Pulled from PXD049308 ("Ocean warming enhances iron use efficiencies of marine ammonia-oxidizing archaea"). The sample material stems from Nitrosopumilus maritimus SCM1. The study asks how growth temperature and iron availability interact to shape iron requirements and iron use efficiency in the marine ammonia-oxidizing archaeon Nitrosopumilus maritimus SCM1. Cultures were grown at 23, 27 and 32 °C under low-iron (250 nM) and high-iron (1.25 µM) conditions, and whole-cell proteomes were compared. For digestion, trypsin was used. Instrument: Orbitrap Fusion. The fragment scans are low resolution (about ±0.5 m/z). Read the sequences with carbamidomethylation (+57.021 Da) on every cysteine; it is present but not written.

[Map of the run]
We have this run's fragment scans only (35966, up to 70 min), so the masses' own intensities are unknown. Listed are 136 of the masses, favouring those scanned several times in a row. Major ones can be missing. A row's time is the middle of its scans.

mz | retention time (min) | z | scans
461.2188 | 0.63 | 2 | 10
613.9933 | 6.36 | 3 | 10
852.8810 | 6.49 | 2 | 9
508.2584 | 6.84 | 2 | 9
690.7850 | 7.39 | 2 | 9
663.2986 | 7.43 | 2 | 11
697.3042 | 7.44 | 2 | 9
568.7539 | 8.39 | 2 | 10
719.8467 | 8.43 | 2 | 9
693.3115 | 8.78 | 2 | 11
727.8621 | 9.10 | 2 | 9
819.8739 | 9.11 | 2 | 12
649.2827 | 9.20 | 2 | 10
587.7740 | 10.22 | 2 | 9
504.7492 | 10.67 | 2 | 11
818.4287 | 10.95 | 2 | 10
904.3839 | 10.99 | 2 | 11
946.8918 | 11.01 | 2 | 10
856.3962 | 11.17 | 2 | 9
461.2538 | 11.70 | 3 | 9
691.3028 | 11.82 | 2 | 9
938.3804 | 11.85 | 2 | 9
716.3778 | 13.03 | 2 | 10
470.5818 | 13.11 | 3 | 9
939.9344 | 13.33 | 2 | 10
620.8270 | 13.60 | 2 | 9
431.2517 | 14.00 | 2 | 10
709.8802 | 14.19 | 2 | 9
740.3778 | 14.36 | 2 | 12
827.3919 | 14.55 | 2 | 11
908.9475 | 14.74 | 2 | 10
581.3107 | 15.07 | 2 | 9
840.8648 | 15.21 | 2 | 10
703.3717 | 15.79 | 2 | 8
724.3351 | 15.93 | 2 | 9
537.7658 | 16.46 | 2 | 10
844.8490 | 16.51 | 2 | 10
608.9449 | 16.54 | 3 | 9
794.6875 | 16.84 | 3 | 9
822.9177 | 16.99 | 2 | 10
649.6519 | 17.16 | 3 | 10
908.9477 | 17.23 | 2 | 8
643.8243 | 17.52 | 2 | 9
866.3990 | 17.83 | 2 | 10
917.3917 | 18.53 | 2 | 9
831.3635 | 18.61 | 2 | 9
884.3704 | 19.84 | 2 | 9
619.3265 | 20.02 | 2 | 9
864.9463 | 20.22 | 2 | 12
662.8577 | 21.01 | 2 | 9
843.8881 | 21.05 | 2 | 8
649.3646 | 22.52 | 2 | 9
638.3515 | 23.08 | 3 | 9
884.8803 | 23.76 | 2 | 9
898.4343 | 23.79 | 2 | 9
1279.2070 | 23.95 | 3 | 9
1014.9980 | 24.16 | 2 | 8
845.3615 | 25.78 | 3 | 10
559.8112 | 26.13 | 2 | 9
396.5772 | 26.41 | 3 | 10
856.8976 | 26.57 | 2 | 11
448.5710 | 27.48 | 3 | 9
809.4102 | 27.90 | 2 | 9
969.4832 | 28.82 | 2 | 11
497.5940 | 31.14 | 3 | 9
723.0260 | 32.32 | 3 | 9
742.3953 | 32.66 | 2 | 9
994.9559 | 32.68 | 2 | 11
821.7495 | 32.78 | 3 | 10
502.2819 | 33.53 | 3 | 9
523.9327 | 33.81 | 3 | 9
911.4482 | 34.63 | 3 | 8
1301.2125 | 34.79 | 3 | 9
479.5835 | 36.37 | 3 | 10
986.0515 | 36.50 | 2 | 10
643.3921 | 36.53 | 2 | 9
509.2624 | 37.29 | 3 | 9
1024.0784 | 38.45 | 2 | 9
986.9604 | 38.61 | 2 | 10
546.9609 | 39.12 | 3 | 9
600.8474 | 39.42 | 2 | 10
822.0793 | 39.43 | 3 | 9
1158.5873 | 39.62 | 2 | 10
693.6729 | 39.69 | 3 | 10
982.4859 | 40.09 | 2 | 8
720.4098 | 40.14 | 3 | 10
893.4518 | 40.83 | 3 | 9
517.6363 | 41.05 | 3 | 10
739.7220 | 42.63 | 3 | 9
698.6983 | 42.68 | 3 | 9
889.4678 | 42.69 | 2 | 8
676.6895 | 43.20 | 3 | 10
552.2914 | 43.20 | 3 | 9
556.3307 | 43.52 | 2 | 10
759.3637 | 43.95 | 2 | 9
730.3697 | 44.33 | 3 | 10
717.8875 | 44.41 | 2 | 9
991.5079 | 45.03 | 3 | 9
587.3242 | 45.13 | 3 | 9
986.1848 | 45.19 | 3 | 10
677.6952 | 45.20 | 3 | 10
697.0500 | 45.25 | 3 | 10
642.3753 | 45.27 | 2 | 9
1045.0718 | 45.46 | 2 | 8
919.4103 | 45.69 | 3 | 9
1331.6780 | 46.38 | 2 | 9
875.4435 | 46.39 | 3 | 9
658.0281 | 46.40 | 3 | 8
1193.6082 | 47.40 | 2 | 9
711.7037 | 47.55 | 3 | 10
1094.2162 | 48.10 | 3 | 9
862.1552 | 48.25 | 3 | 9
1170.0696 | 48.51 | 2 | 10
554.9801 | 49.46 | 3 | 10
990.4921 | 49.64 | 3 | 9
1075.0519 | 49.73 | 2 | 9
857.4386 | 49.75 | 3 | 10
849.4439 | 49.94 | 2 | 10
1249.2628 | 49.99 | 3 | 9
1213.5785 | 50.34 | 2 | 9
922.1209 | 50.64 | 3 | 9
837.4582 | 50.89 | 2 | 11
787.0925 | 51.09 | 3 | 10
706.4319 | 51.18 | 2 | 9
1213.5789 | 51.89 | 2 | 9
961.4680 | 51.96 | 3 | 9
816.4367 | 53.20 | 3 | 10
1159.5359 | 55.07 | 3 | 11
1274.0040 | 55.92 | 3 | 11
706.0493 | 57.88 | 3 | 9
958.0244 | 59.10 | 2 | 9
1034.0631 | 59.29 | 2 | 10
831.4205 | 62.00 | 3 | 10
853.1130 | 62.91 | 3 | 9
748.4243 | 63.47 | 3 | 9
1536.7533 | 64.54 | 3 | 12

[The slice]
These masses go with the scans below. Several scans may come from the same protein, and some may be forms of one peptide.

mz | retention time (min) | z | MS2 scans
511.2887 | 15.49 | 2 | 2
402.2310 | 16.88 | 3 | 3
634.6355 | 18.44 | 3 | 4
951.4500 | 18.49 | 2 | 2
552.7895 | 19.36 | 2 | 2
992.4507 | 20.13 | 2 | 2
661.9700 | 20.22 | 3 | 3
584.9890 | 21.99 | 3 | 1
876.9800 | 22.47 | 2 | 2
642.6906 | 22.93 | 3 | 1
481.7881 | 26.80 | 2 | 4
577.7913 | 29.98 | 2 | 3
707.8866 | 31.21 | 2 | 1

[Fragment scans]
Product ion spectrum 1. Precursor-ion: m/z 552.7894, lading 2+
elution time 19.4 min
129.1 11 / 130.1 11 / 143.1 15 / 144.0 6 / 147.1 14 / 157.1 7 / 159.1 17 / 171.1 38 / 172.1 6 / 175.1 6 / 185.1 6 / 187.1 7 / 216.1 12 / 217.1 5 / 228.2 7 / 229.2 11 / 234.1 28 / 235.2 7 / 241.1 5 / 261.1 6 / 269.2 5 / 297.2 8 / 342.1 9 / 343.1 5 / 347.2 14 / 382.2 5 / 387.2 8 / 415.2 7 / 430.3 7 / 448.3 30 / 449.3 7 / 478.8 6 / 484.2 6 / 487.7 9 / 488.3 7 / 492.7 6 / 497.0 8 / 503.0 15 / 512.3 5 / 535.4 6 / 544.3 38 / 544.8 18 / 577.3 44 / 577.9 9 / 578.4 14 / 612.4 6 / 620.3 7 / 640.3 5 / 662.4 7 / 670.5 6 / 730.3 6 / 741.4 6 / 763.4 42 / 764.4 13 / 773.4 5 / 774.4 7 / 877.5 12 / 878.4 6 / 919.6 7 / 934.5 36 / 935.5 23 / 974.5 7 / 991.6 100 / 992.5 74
Putative peptide: LGGNWETISK
Estimated probability: 99%
Peak assignments:
147.1 → y1 +K
234.1 → y2 +S
347.2 → y3 +I
448.3 → y4 +T
577.3 → y5 +E
763.4 → y6 +W
382.2 → y6²⁺
877.5 → y7 +N
934.5 → y8 +G
991.6 → y9 +G
171.1 → b2 +LG
228.2 → b3 +G
342.1 → b4 +N
129.1 → y1-H2O
216.1 → y2-H2O
974.5 → y9-NH3
640.3 → b6-NH3
741.4 → b7-NH3
143.1 → a2
730.3 → a7
544.3 → parent-H2O²⁺
159.1 → imm W
449.3 → y4+i
764.4 → y6+i
878.4 → y7+i
935.5 → y8+i
992.5 → y9+i

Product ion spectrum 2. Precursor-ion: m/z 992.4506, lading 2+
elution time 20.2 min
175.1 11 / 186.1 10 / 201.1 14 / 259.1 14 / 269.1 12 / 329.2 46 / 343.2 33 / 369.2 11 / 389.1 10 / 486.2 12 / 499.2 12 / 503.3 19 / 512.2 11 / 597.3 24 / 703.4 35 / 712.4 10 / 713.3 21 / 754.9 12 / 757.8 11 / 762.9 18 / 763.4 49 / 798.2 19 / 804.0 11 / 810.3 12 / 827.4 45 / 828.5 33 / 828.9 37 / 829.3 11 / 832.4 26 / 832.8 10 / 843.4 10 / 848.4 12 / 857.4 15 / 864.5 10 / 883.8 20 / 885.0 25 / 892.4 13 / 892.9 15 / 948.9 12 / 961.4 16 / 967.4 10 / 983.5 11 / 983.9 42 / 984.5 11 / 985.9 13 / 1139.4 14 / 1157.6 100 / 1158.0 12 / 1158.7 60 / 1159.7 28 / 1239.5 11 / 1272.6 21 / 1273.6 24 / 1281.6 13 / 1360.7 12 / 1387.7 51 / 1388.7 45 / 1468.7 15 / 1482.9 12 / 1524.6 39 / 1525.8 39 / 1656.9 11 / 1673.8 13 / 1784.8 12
Putative peptide: SIQMHDDPVEESICPAR
Estimated probability: 99%
Peak assignments:
175.1 → y1 +R
343.2 → y3 +PA
503.3 → y4 +C
703.4 → y6 +SI
832.4 → y7 +E
961.4 → y8 +E
1157.6 → y10 +PV
1272.6 → y11 +D
1387.7 → y12 +D
1524.6 → y13 +H
762.9 → y13²⁺
892.4 → y15²⁺ +QM
948.9 → y16²⁺ +I
201.1 → b2 +SI
329.2 → b3 +Q
597.3 → b5 +MH
712.4 → b6 +D
827.4 → b7 +D
1281.6 → b11
486.2 → y4-NH3
810.3 → b7-NH3
983.9 → parent-H2O²⁺
1388.7 → y12+i
1525.8 → y13+i

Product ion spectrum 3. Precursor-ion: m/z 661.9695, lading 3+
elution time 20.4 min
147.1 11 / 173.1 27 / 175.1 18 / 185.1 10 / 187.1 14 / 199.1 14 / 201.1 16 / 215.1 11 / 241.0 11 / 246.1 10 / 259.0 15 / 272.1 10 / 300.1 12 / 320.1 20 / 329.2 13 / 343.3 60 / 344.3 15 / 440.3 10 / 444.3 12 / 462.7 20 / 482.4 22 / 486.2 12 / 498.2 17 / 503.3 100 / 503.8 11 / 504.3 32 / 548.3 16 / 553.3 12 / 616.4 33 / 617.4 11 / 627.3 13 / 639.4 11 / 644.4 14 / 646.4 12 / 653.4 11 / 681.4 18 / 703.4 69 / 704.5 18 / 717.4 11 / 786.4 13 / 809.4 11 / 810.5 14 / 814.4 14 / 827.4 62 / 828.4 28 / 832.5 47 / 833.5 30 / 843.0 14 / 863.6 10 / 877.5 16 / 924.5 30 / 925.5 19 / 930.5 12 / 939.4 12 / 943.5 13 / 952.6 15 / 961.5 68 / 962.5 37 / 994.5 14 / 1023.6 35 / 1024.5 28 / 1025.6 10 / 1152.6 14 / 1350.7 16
Same neutral mass as scan 2, at another charge and at about the same time. Recurring here: that scan's b3, b7, y1, y3, y4, y6, y7 and y8.
Putative peptide: SIQMHDDPVEESICPAR
Estimated probability: 99%
Peak assignments:
175.1 → y1 +R
246.1 → y2 +A
343.3 → y3 +P
503.3 → y4 +C
616.4 → y5 +I
703.4 → y6 +S
832.5 → y7 +E
961.5 → y8 +E
201.1 → b2 +SI
329.2 → b3 +Q
827.4 → b7
924.5 → b8 +P
462.7 → b8²⁺
1023.6 → b9 +V
1152.6 → b10 +E
486.2 → y4-NH3
814.4 → y7-H2O
943.5 → y8-H2O
809.4 → b7-H2O
1350.7 → b12-H2O
173.1 → a2
617.4 → y5+i
704.5 → y6+i
833.5 → y7+i
925.5 → b8+i
962.5 → y8+i
1024.5 → b9+i

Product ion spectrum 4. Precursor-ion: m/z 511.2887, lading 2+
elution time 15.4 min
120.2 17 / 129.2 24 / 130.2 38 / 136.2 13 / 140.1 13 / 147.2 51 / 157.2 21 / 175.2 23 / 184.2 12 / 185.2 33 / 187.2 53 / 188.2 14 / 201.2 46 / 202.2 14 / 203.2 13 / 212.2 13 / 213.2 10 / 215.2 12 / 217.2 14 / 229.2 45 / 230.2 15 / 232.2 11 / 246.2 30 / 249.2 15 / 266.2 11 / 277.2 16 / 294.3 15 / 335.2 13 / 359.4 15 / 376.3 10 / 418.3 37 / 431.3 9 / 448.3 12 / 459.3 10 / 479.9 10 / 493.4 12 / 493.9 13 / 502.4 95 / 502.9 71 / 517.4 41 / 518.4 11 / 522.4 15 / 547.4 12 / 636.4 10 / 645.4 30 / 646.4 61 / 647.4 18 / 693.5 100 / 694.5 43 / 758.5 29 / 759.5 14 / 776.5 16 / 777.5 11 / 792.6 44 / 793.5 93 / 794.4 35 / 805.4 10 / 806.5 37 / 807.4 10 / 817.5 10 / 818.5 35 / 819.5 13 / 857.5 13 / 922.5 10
Putative peptide: QTVGNYLVK
Estimated probability: 99%
Peak assignments:
147.2 → y1 +K
246.2 → y2 +V
359.4 → y3 +L
522.4 → y4 +Y
636.4 → y5 +N
693.5 → y6 +G
792.6 → y7 +V
776.5 → b7
129.2 → y1-H2O
212.2 → b2-H2O
645.4 → b6-H2O
758.5 → b7-H2O
857.5 → b8-H2O
502.4 → parent-H2O²⁺
136.2 → imm Y
694.5 → y6+i

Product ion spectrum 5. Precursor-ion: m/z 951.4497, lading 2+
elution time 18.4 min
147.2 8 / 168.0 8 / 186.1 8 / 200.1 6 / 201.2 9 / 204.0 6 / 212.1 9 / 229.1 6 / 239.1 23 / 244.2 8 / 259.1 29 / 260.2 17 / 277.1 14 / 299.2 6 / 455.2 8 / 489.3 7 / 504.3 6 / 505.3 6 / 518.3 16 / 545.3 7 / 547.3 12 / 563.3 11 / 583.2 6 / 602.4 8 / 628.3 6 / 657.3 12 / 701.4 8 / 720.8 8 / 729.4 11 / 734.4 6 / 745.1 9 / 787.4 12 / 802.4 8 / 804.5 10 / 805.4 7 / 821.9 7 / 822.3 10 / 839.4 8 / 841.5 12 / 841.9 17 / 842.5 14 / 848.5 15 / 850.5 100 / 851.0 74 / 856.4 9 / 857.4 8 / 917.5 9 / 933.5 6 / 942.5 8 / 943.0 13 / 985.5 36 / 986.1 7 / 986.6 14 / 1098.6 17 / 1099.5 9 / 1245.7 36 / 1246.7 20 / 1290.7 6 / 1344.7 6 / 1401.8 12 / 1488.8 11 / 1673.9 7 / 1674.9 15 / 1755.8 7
Putative peptide: SDPNSGVFIHNTDEEIK
Estimated probability: 99%
Peak assignments:
147.2 → y1 +K
518.3 → y4 +EEI
734.4 → y6 +TD
848.5 → y7 +N
985.5 → y8 +H
1098.6 → y9 +I
1245.7 → y10 +F
1344.7 → y11 +V
1401.8 → y12 +G
701.4 → y12²⁺
1488.8 → y13 +S
745.1 → y13²⁺
850.5 → y15²⁺ +PN
657.3 → b7
804.5 → b8 +F
917.5 → b9 +I
821.9 → b15²⁺
1755.8 → b16 +I
841.5 → y15-H2O²⁺
186.1 → b2-NH3
787.4 → b8-NH3
942.5 → parent-H2O²⁺
1099.5 → y9+i
1246.7 → y10+i

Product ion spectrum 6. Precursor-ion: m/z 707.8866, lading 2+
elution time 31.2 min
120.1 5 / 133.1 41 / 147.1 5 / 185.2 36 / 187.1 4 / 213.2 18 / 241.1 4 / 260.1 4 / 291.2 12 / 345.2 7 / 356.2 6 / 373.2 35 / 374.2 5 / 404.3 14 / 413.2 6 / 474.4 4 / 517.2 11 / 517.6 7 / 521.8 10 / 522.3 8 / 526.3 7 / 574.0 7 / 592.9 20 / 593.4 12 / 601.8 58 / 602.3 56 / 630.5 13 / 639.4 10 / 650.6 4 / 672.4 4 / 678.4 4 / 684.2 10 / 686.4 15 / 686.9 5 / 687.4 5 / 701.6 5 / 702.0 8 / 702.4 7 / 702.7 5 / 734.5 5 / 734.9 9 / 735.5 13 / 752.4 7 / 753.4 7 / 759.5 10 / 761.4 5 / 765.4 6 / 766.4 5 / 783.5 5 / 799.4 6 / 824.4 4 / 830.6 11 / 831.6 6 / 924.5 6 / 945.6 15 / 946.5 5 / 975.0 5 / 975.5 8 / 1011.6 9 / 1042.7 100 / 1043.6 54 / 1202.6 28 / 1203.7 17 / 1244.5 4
Putative peptide: LVCPDAEIILGSK
Estimated probability: 99%
Peak assignments:
147.1 → y1 +K
291.2 → y3 +GS
404.3 → y4 +L
517.2 → y5 +I
630.5 → y6 +I
759.5 → y7 +E
830.6 → y8 +A
945.6 → y9 +D
1042.7 → y10 +P
521.8 → y10²⁺
1202.6 → y11 +C
601.8 → y11²⁺
213.2 → b2 +LV
373.2 → b3 +C
1011.6 → b9
592.9 → y11-H2O²⁺
356.2 → b3-NH3
185.2 → a2
345.2 → a3
374.2 → b3+i
831.6 → y8+i
946.5 → y9+i
1043.6 → y10+i
1203.7 → y11+i

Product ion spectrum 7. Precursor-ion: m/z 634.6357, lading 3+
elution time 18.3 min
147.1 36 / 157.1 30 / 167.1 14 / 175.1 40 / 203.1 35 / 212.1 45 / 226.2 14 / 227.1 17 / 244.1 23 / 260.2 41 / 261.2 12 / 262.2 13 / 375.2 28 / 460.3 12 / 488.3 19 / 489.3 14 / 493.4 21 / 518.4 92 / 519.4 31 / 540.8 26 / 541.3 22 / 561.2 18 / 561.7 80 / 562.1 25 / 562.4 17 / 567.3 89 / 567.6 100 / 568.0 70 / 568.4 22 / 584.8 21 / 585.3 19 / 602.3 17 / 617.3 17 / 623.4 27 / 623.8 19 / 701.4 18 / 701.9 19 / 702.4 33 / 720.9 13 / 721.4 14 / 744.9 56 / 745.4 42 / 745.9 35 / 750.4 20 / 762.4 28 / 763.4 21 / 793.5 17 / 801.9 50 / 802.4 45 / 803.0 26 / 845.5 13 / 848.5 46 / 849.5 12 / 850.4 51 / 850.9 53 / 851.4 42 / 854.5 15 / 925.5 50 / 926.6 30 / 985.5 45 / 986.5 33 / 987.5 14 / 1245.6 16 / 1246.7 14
Same neutral mass as scan 5, at another charge and at about the same time. Recurring here: that scan's y1, y4, y7, y8, y10, y12²⁺, y13²⁺ and y15²⁺.
Putative peptide: SDPNSGVFIHNTDEEIK
Estimated probability: 99%
Peak assignments:
147.1 → y1 +K
260.2 → y2 +I
518.4 → y4 +EE
848.5 → y7 +NTD
985.5 → y8 +H
493.4 → y8²⁺
1245.6 → y10 +FI
623.4 → y10²⁺
701.4 → y12²⁺ +GV
744.9 → y13²⁺ +S
801.9 → y14²⁺ +N
850.4 → y15²⁺ +P
567.6 → y15³⁺
203.1 → b2 +SD
584.8 → b11²⁺
540.8 → y9-H2O²⁺
175.1 → a2
519.4 → y4+i
849.5 → y7+i
986.5 → y8+i
1246.7 → y10+i

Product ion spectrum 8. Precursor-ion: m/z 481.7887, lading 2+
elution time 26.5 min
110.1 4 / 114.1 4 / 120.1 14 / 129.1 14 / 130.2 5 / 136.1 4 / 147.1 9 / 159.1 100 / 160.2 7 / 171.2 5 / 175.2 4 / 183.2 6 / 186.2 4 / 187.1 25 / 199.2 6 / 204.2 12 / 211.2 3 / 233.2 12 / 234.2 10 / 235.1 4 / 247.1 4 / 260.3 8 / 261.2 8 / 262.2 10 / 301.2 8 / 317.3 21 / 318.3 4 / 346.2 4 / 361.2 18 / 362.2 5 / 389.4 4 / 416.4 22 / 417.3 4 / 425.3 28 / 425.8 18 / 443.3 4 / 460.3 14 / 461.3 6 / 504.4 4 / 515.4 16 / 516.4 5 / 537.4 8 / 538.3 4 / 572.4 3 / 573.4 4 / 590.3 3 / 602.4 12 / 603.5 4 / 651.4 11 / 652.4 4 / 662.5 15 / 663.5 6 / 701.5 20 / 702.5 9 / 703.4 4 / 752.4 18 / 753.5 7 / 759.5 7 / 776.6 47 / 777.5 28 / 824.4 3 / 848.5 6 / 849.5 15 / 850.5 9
Putative peptide: SVNFVVLGK
Estimated probability: 99%
Peak assignments:
147.1 → y1 +K
204.2 → y2 +G
317.3 → y3 +L
416.4 → y4 +V
515.4 → y5 +V
662.5 → y6 +F
776.6 → y7 +N
187.1 → b2 +SV
301.2 → b3 +N
129.1 → y1-H2O
186.2 → y2-H2O
159.1 → a2
120.1 → imm F
417.3 → y4+i
516.4 → y5+i
663.5 → y6+i
777.5 → y7+i

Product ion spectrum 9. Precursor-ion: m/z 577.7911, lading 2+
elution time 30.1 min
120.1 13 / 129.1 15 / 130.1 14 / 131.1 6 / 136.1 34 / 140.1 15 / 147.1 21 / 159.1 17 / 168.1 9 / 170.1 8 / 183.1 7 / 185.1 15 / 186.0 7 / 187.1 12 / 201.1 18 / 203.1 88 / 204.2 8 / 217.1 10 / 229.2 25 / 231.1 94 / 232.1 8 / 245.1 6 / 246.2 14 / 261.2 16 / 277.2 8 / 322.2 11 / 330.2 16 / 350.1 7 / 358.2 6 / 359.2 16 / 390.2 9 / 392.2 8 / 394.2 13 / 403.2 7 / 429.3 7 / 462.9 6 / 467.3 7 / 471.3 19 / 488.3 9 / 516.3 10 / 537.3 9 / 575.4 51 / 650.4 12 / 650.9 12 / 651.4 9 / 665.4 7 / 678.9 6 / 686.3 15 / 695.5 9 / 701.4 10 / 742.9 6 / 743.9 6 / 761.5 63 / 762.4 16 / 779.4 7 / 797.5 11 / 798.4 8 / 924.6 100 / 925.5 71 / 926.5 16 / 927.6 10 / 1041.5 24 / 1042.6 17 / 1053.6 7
Putative peptide: TEYWSELVK
Estimated probability: 99%
Peak assignments:
147.1 → y1 +K
246.2 → y2 +V
359.2 → y3 +L
488.3 → y4 +E
245.1 → y4²⁺
575.4 → y5 +S
761.5 → y6 +W
924.6 → y7 +Y
462.9 → y7²⁺
1053.6 → y8 +E
231.1 → b2 +TE
394.2 → b3 +Y
129.1 → y1-H2O
229.2 → y2-NH3
203.1 → a2
136.1 → imm Y
159.1 → imm W
762.4 → y6+i
925.5 → y7+i

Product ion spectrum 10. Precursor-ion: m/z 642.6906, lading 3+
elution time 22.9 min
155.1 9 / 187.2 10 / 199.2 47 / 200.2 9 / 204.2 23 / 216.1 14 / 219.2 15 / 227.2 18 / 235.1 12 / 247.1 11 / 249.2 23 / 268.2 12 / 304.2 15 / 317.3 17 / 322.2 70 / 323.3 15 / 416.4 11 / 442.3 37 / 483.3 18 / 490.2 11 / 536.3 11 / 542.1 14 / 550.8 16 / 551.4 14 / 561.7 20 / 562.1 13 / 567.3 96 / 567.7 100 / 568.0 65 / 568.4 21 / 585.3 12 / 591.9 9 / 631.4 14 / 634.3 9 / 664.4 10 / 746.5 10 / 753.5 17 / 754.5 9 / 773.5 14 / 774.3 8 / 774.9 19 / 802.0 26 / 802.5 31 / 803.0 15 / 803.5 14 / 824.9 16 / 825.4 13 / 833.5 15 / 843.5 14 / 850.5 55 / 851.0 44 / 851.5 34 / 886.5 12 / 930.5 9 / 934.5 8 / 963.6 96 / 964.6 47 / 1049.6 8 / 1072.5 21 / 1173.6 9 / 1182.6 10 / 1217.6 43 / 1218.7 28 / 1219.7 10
Putative peptide: LLPGLSKPADTSDSQVLGK
Estimated probability: 99%
Peak assignments:
204.2 → y2 +GK
317.3 → y3 +L
416.4 → y4 +V
631.4 → y6 +SQ
746.5 → y7 +D
833.5 → y8 +S
934.5 → y9 +T
1049.6 → y10 +D
1217.6 → y12 +PA
773.5 → y15²⁺ +LSK
802.0 → y16²⁺ +G
850.5 → y17²⁺ +P
567.7 → y17³⁺
227.2 → b2 +LL
187.2 → y2-NH3
199.2 → a2
1218.7 → y12+i

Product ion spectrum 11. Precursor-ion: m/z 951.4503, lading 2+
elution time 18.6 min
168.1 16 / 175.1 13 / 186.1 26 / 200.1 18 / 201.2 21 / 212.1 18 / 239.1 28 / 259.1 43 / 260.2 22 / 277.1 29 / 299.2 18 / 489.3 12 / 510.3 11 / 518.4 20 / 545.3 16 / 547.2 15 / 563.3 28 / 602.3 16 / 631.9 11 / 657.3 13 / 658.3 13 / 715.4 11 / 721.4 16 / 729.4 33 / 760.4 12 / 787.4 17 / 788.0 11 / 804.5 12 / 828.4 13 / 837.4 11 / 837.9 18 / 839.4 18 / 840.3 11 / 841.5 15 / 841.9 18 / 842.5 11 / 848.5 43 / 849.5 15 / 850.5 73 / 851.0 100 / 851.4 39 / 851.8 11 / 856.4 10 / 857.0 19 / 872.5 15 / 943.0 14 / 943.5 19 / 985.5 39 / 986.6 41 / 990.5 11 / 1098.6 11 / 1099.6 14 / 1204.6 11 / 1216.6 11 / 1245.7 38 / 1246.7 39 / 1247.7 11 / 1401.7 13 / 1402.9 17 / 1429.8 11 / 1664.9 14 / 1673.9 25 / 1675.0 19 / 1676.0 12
The same neutral mass as scan 7, at another charge and at about the same time. The peaks in common include scan 7's y4, y7, y8, y10 and y15²⁺.
Putative peptide: SDPNSGVFIHNTDEEIK
Estimated probability: 99%
Peak assignments:
518.4 → y4
848.5 → y7 +NTD
985.5 → y8 +H
1098.6 → y9 +I
1245.7 → y10 +F
1401.7 → y12 +GV
850.5 → y15²⁺ +PNS
657.3 → b7
804.5 → b8 +F
841.5 → y15-H2O²⁺
787.4 → b8-NH3
175.1 → a2
849.5 → y7+i

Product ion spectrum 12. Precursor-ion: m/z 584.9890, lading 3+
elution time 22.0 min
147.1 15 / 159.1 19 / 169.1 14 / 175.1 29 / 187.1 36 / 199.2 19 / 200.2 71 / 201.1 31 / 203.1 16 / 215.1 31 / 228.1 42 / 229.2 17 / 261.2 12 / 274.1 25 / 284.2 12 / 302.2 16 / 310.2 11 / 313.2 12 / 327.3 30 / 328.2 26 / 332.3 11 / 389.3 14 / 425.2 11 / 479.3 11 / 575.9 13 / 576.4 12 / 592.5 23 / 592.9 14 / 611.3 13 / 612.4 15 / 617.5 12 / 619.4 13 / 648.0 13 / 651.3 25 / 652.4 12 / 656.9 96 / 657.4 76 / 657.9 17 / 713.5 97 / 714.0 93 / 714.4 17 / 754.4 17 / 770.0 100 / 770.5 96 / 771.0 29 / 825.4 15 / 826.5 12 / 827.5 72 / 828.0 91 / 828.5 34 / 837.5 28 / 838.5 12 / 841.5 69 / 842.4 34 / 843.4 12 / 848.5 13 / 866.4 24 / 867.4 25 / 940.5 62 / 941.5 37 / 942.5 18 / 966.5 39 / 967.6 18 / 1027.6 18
Putative peptide: VDLIERPPTEEVVTR
Estimated probability: 99%
Peak assignments:
175.1 → y1 +R
302.2 → y5²⁺
1027.6 → y9
592.5 → y10²⁺ +R
656.9 → y11²⁺ +E
713.5 → y12²⁺ +I
770.0 → y13²⁺ +L
827.5 → y14²⁺ +D
215.1 → b2 +VD
575.9 → b10²⁺
310.2 → b3-H2O
187.1 → a2

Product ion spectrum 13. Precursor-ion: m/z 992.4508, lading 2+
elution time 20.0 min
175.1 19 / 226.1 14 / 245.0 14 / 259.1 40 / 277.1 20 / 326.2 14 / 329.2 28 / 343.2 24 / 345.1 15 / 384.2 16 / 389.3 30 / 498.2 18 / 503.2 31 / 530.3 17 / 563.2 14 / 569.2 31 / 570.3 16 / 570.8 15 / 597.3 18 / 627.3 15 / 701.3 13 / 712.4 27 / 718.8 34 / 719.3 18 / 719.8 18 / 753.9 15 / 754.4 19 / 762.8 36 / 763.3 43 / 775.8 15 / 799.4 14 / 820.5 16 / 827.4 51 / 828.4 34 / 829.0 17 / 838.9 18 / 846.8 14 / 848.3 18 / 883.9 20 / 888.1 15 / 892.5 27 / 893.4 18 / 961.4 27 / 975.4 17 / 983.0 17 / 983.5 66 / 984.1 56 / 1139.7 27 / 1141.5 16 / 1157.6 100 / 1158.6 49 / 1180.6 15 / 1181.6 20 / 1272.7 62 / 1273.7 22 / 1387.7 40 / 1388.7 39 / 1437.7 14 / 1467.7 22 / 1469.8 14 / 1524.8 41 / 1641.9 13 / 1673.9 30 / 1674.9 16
The same neutral mass as scan 3, at another charge and at about the same time. Shared peaks include scan 3's b3, b7, y1, y3, y4 and y8.
Putative peptide: SIQMHDDPVEESICPAR
Estimated probability: 99%
Peak assignments:
175.1 → y1 +R
343.2 → y3 +PA
503.2 → y4 +C
961.4 → y8
1157.6 → y10 +PV
1272.7 → y11 +D
1387.7 → y12 +D
1524.8 → y13 +H
763.3 → y13²⁺
892.5 → y15²⁺ +QM
329.2 → b3 +SIQ
597.3 → b5 +MH
712.4 → b6 +D
827.4 → b7 +D
1641.9 → b14
326.2 → y3-NH3
1139.7 → y10-H2O
753.9 → y13-H2O²⁺
799.4 → a7
983.5 → parent-H2O²⁺
828.4 → b7+i
1158.6 → y10+i
1273.7 → y11+i
1388.7 → y12+i

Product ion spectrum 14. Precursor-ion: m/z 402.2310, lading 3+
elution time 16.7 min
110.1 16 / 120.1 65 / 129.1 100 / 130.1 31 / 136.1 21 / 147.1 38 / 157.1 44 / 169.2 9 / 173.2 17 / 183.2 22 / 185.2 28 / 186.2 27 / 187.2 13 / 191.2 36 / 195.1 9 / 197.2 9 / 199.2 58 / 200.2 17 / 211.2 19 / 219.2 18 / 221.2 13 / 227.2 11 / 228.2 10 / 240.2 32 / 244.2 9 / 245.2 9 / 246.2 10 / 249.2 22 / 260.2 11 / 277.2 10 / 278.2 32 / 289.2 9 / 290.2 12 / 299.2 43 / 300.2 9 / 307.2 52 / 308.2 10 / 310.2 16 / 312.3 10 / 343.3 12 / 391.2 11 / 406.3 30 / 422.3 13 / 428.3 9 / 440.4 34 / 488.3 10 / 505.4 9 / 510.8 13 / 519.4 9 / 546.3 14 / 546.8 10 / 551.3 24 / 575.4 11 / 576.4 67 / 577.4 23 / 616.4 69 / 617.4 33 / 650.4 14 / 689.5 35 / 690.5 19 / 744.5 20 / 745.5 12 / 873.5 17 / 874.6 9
Putative peptide: LAFEKPIVCK
Estimated probability: 99%
Peak assignments:
147.1 → y1 +K
307.2 → y2 +C
406.3 → y3 +V
519.4 → y4 +I
260.2 → y4²⁺
616.4 → y5 +P
744.5 → y6 +K
873.5 → y7 +E
510.8 → y8²⁺ +F
546.3 → y9²⁺ +A
185.2 → b2 +LA
129.1 → y1-H2O
289.2 → y2-H2O
290.2 → y2-NH3
157.1 → a2
120.1 → imm F
617.4 → y5+i
745.5 → y6+i
874.6 → y7+i

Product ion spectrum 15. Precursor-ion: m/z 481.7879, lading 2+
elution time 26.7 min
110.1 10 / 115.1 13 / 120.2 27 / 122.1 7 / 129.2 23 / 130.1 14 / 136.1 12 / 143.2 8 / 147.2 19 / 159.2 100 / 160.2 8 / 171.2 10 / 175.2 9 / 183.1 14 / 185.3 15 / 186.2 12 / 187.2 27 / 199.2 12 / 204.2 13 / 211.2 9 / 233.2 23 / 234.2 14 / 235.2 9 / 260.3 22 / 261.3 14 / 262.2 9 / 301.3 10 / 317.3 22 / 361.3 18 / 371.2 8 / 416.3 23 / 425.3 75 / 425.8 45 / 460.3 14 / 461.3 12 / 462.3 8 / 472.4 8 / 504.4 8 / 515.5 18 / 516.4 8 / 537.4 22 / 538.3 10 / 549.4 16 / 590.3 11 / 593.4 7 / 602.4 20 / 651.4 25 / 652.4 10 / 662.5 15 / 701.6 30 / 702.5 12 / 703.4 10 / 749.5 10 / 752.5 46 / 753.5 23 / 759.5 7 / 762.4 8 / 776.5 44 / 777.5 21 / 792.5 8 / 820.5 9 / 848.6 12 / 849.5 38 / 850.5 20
Same precursor as scan 8 and at about the same time. Shared peaks include scan 8's b3, y1, y2, y3, y4, y5, y6 and y7.
Putative peptide: SVNFVVLGK
Estimated probability: 99%
Peak assignments:
147.2 → y1 +K
204.2 → y2 +G
317.3 → y3 +L
416.3 → y4 +V
515.5 → y5 +V
662.5 → y6 +F
776.5 → y7 +N
187.2 → b2 +SV
301.3 → b3 +N
129.2 → y1-H2O
159.2 → a2
120.2 → imm F
516.4 → y5+i
777.5 → y7+i

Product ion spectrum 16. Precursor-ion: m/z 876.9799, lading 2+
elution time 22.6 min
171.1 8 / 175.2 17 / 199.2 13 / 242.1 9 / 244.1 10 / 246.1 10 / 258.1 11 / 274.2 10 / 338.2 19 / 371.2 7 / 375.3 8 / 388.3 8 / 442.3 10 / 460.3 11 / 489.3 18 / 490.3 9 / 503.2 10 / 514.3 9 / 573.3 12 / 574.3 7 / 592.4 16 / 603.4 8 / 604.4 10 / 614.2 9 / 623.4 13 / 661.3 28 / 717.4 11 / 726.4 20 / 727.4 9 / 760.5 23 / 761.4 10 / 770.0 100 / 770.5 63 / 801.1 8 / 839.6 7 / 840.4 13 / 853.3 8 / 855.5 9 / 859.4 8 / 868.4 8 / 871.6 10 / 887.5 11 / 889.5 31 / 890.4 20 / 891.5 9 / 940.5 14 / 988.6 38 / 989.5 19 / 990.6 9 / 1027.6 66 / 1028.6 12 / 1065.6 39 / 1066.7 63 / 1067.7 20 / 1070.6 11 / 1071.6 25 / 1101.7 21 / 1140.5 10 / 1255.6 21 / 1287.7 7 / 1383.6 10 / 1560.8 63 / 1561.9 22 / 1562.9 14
Same neutral mass as scan 12, at another charge. The peaks in common include scan 12's y1, y9, y10²⁺ and y13²⁺.
Putative peptide: VDLIERPPTEEVVTR
Estimated probability: 99%
Peak assignments:
175.2 → y1 +R
375.3 → y3 +VT
603.4 → y5 +EV
1027.6 → y9
514.3 → y9²⁺
592.4 → y10²⁺ +R
770.0 → y13²⁺ +LIE
726.4 → b6
258.1 → y2-H2O
1560.8 → b14-H2O
727.4 → b6+i
1028.6 → y9+i
1561.9 → b14-H2O+i

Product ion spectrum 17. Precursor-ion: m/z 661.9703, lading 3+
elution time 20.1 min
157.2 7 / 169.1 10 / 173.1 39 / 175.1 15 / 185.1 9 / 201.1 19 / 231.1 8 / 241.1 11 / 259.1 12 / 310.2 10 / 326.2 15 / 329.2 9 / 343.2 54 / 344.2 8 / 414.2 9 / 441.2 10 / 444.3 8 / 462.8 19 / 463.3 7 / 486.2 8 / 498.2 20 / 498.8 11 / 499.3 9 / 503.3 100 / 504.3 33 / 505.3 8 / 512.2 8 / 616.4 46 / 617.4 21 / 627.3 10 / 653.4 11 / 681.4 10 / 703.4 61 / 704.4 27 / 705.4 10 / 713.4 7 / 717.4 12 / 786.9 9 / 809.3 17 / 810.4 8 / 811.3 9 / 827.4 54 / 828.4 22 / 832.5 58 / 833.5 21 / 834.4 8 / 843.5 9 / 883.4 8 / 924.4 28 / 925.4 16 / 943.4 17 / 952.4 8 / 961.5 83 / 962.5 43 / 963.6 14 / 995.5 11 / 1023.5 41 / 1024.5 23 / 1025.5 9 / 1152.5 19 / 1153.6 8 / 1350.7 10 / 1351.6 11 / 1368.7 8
Same neutral mass as scan 13, in a different charge state and at about the same time. The peaks in common include that scan's b3, b7, y1, y3, y4 and y8.
Putative peptide: SIQMHDDPVEESICPAR
Estimated probability: 99%
Peak assignments:
175.1 → y1 +R
343.2 → y3 +PA
503.3 → y4 +C
616.4 → y5 +I
703.4 → y6 +S
832.5 → y7 +E
961.5 → y8 +E
201.1 → b2 +SI
329.2 → b3 +Q
827.4 → b7
414.2 → b7²⁺
924.4 → b8 +P
462.8 → b8²⁺
1023.5 → b9 +V
512.2 → b9²⁺
1152.5 → b10 +E
1368.7 → b12 +ES
157.2 → y1-H2O
326.2 → y3-NH3
486.2 → y4-NH3
943.4 → y8-H2O
883.4 → y15-H2O²⁺
809.3 → b7-H2O
1351.6 → b12-NH3
173.1 → a2
504.3 → y4+i
617.4 → y5+i
704.4 → y6+i
810.4 → b7-H2O+i
833.5 → y7+i
925.4 → b8+i
962.5 → y8+i
1024.5 → b9+i
1153.6 → b10+i

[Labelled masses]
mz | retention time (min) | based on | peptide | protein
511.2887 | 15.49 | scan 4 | QTVGNYLVK | Tyrosine--tRNA ligase (A9A2X0)
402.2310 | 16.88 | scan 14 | LAFEKPIVCK | Elongation factor Tu domain 2 protein (A9A2E6)
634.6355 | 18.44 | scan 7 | SDPNSGVFIHNTDEEIK | Tyrosine--tRNA ligase (A9A2X0)
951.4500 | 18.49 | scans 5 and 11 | SDPNSGVFIHNTDEEIK | Tyrosine--tRNA ligase (A9A2X0)
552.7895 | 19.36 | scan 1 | LGGNWETISK | Tyrosine--tRNA ligase (A9A2X0)
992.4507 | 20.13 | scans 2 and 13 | SIQMHDDPVEESICPAR | Elongation factor Tu domain 2 protein (A9A2E6)
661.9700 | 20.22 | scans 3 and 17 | SIQMHDDPVEESICPAR | Elongation factor Tu domain 2 protein (A9A2E6)
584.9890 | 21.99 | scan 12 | VDLIERPPTEEVVTR | Tyrosine--tRNA ligase (A9A2X0)
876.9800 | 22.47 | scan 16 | VDLIERPPTEEVVTR | Tyrosine--tRNA ligase (A9A2X0)
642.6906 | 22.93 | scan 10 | LLPGLSKPADTSDSQVLGK | Tyrosine--tRNA ligase (A9A2X0)
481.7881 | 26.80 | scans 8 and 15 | SVNFVVLGK | Elongation factor Tu domain 2 protein (A9A2E6)
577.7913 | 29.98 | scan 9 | TEYWSELVK | Tyrosine--tRNA ligase (A9A2X0)
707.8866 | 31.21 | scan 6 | LVCPDAEIILGSK | Tyrosine--tRNA ligase (A9A2X0)

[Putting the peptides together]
- Scans 1, 4, 5, 6, 7, 9, 10, 11, 12 and 16: 7 peptides of Tyrosine--tRNA ligase (Nmar_1751, A9A2X0). These scans cover residues 7-21, 83-92, 103-115, 121-129, 210-228, 232-248 and 317-325 of its 348 residues.
- Scans 2, 3, 8, 13, 14, 15 and 17: 3 peptides of Elongation factor Tu domain 2 protein (Nmar_0961, A9A2E6). These scans cover residues 4-12, 185-201 and 273-282 of its 306 residues.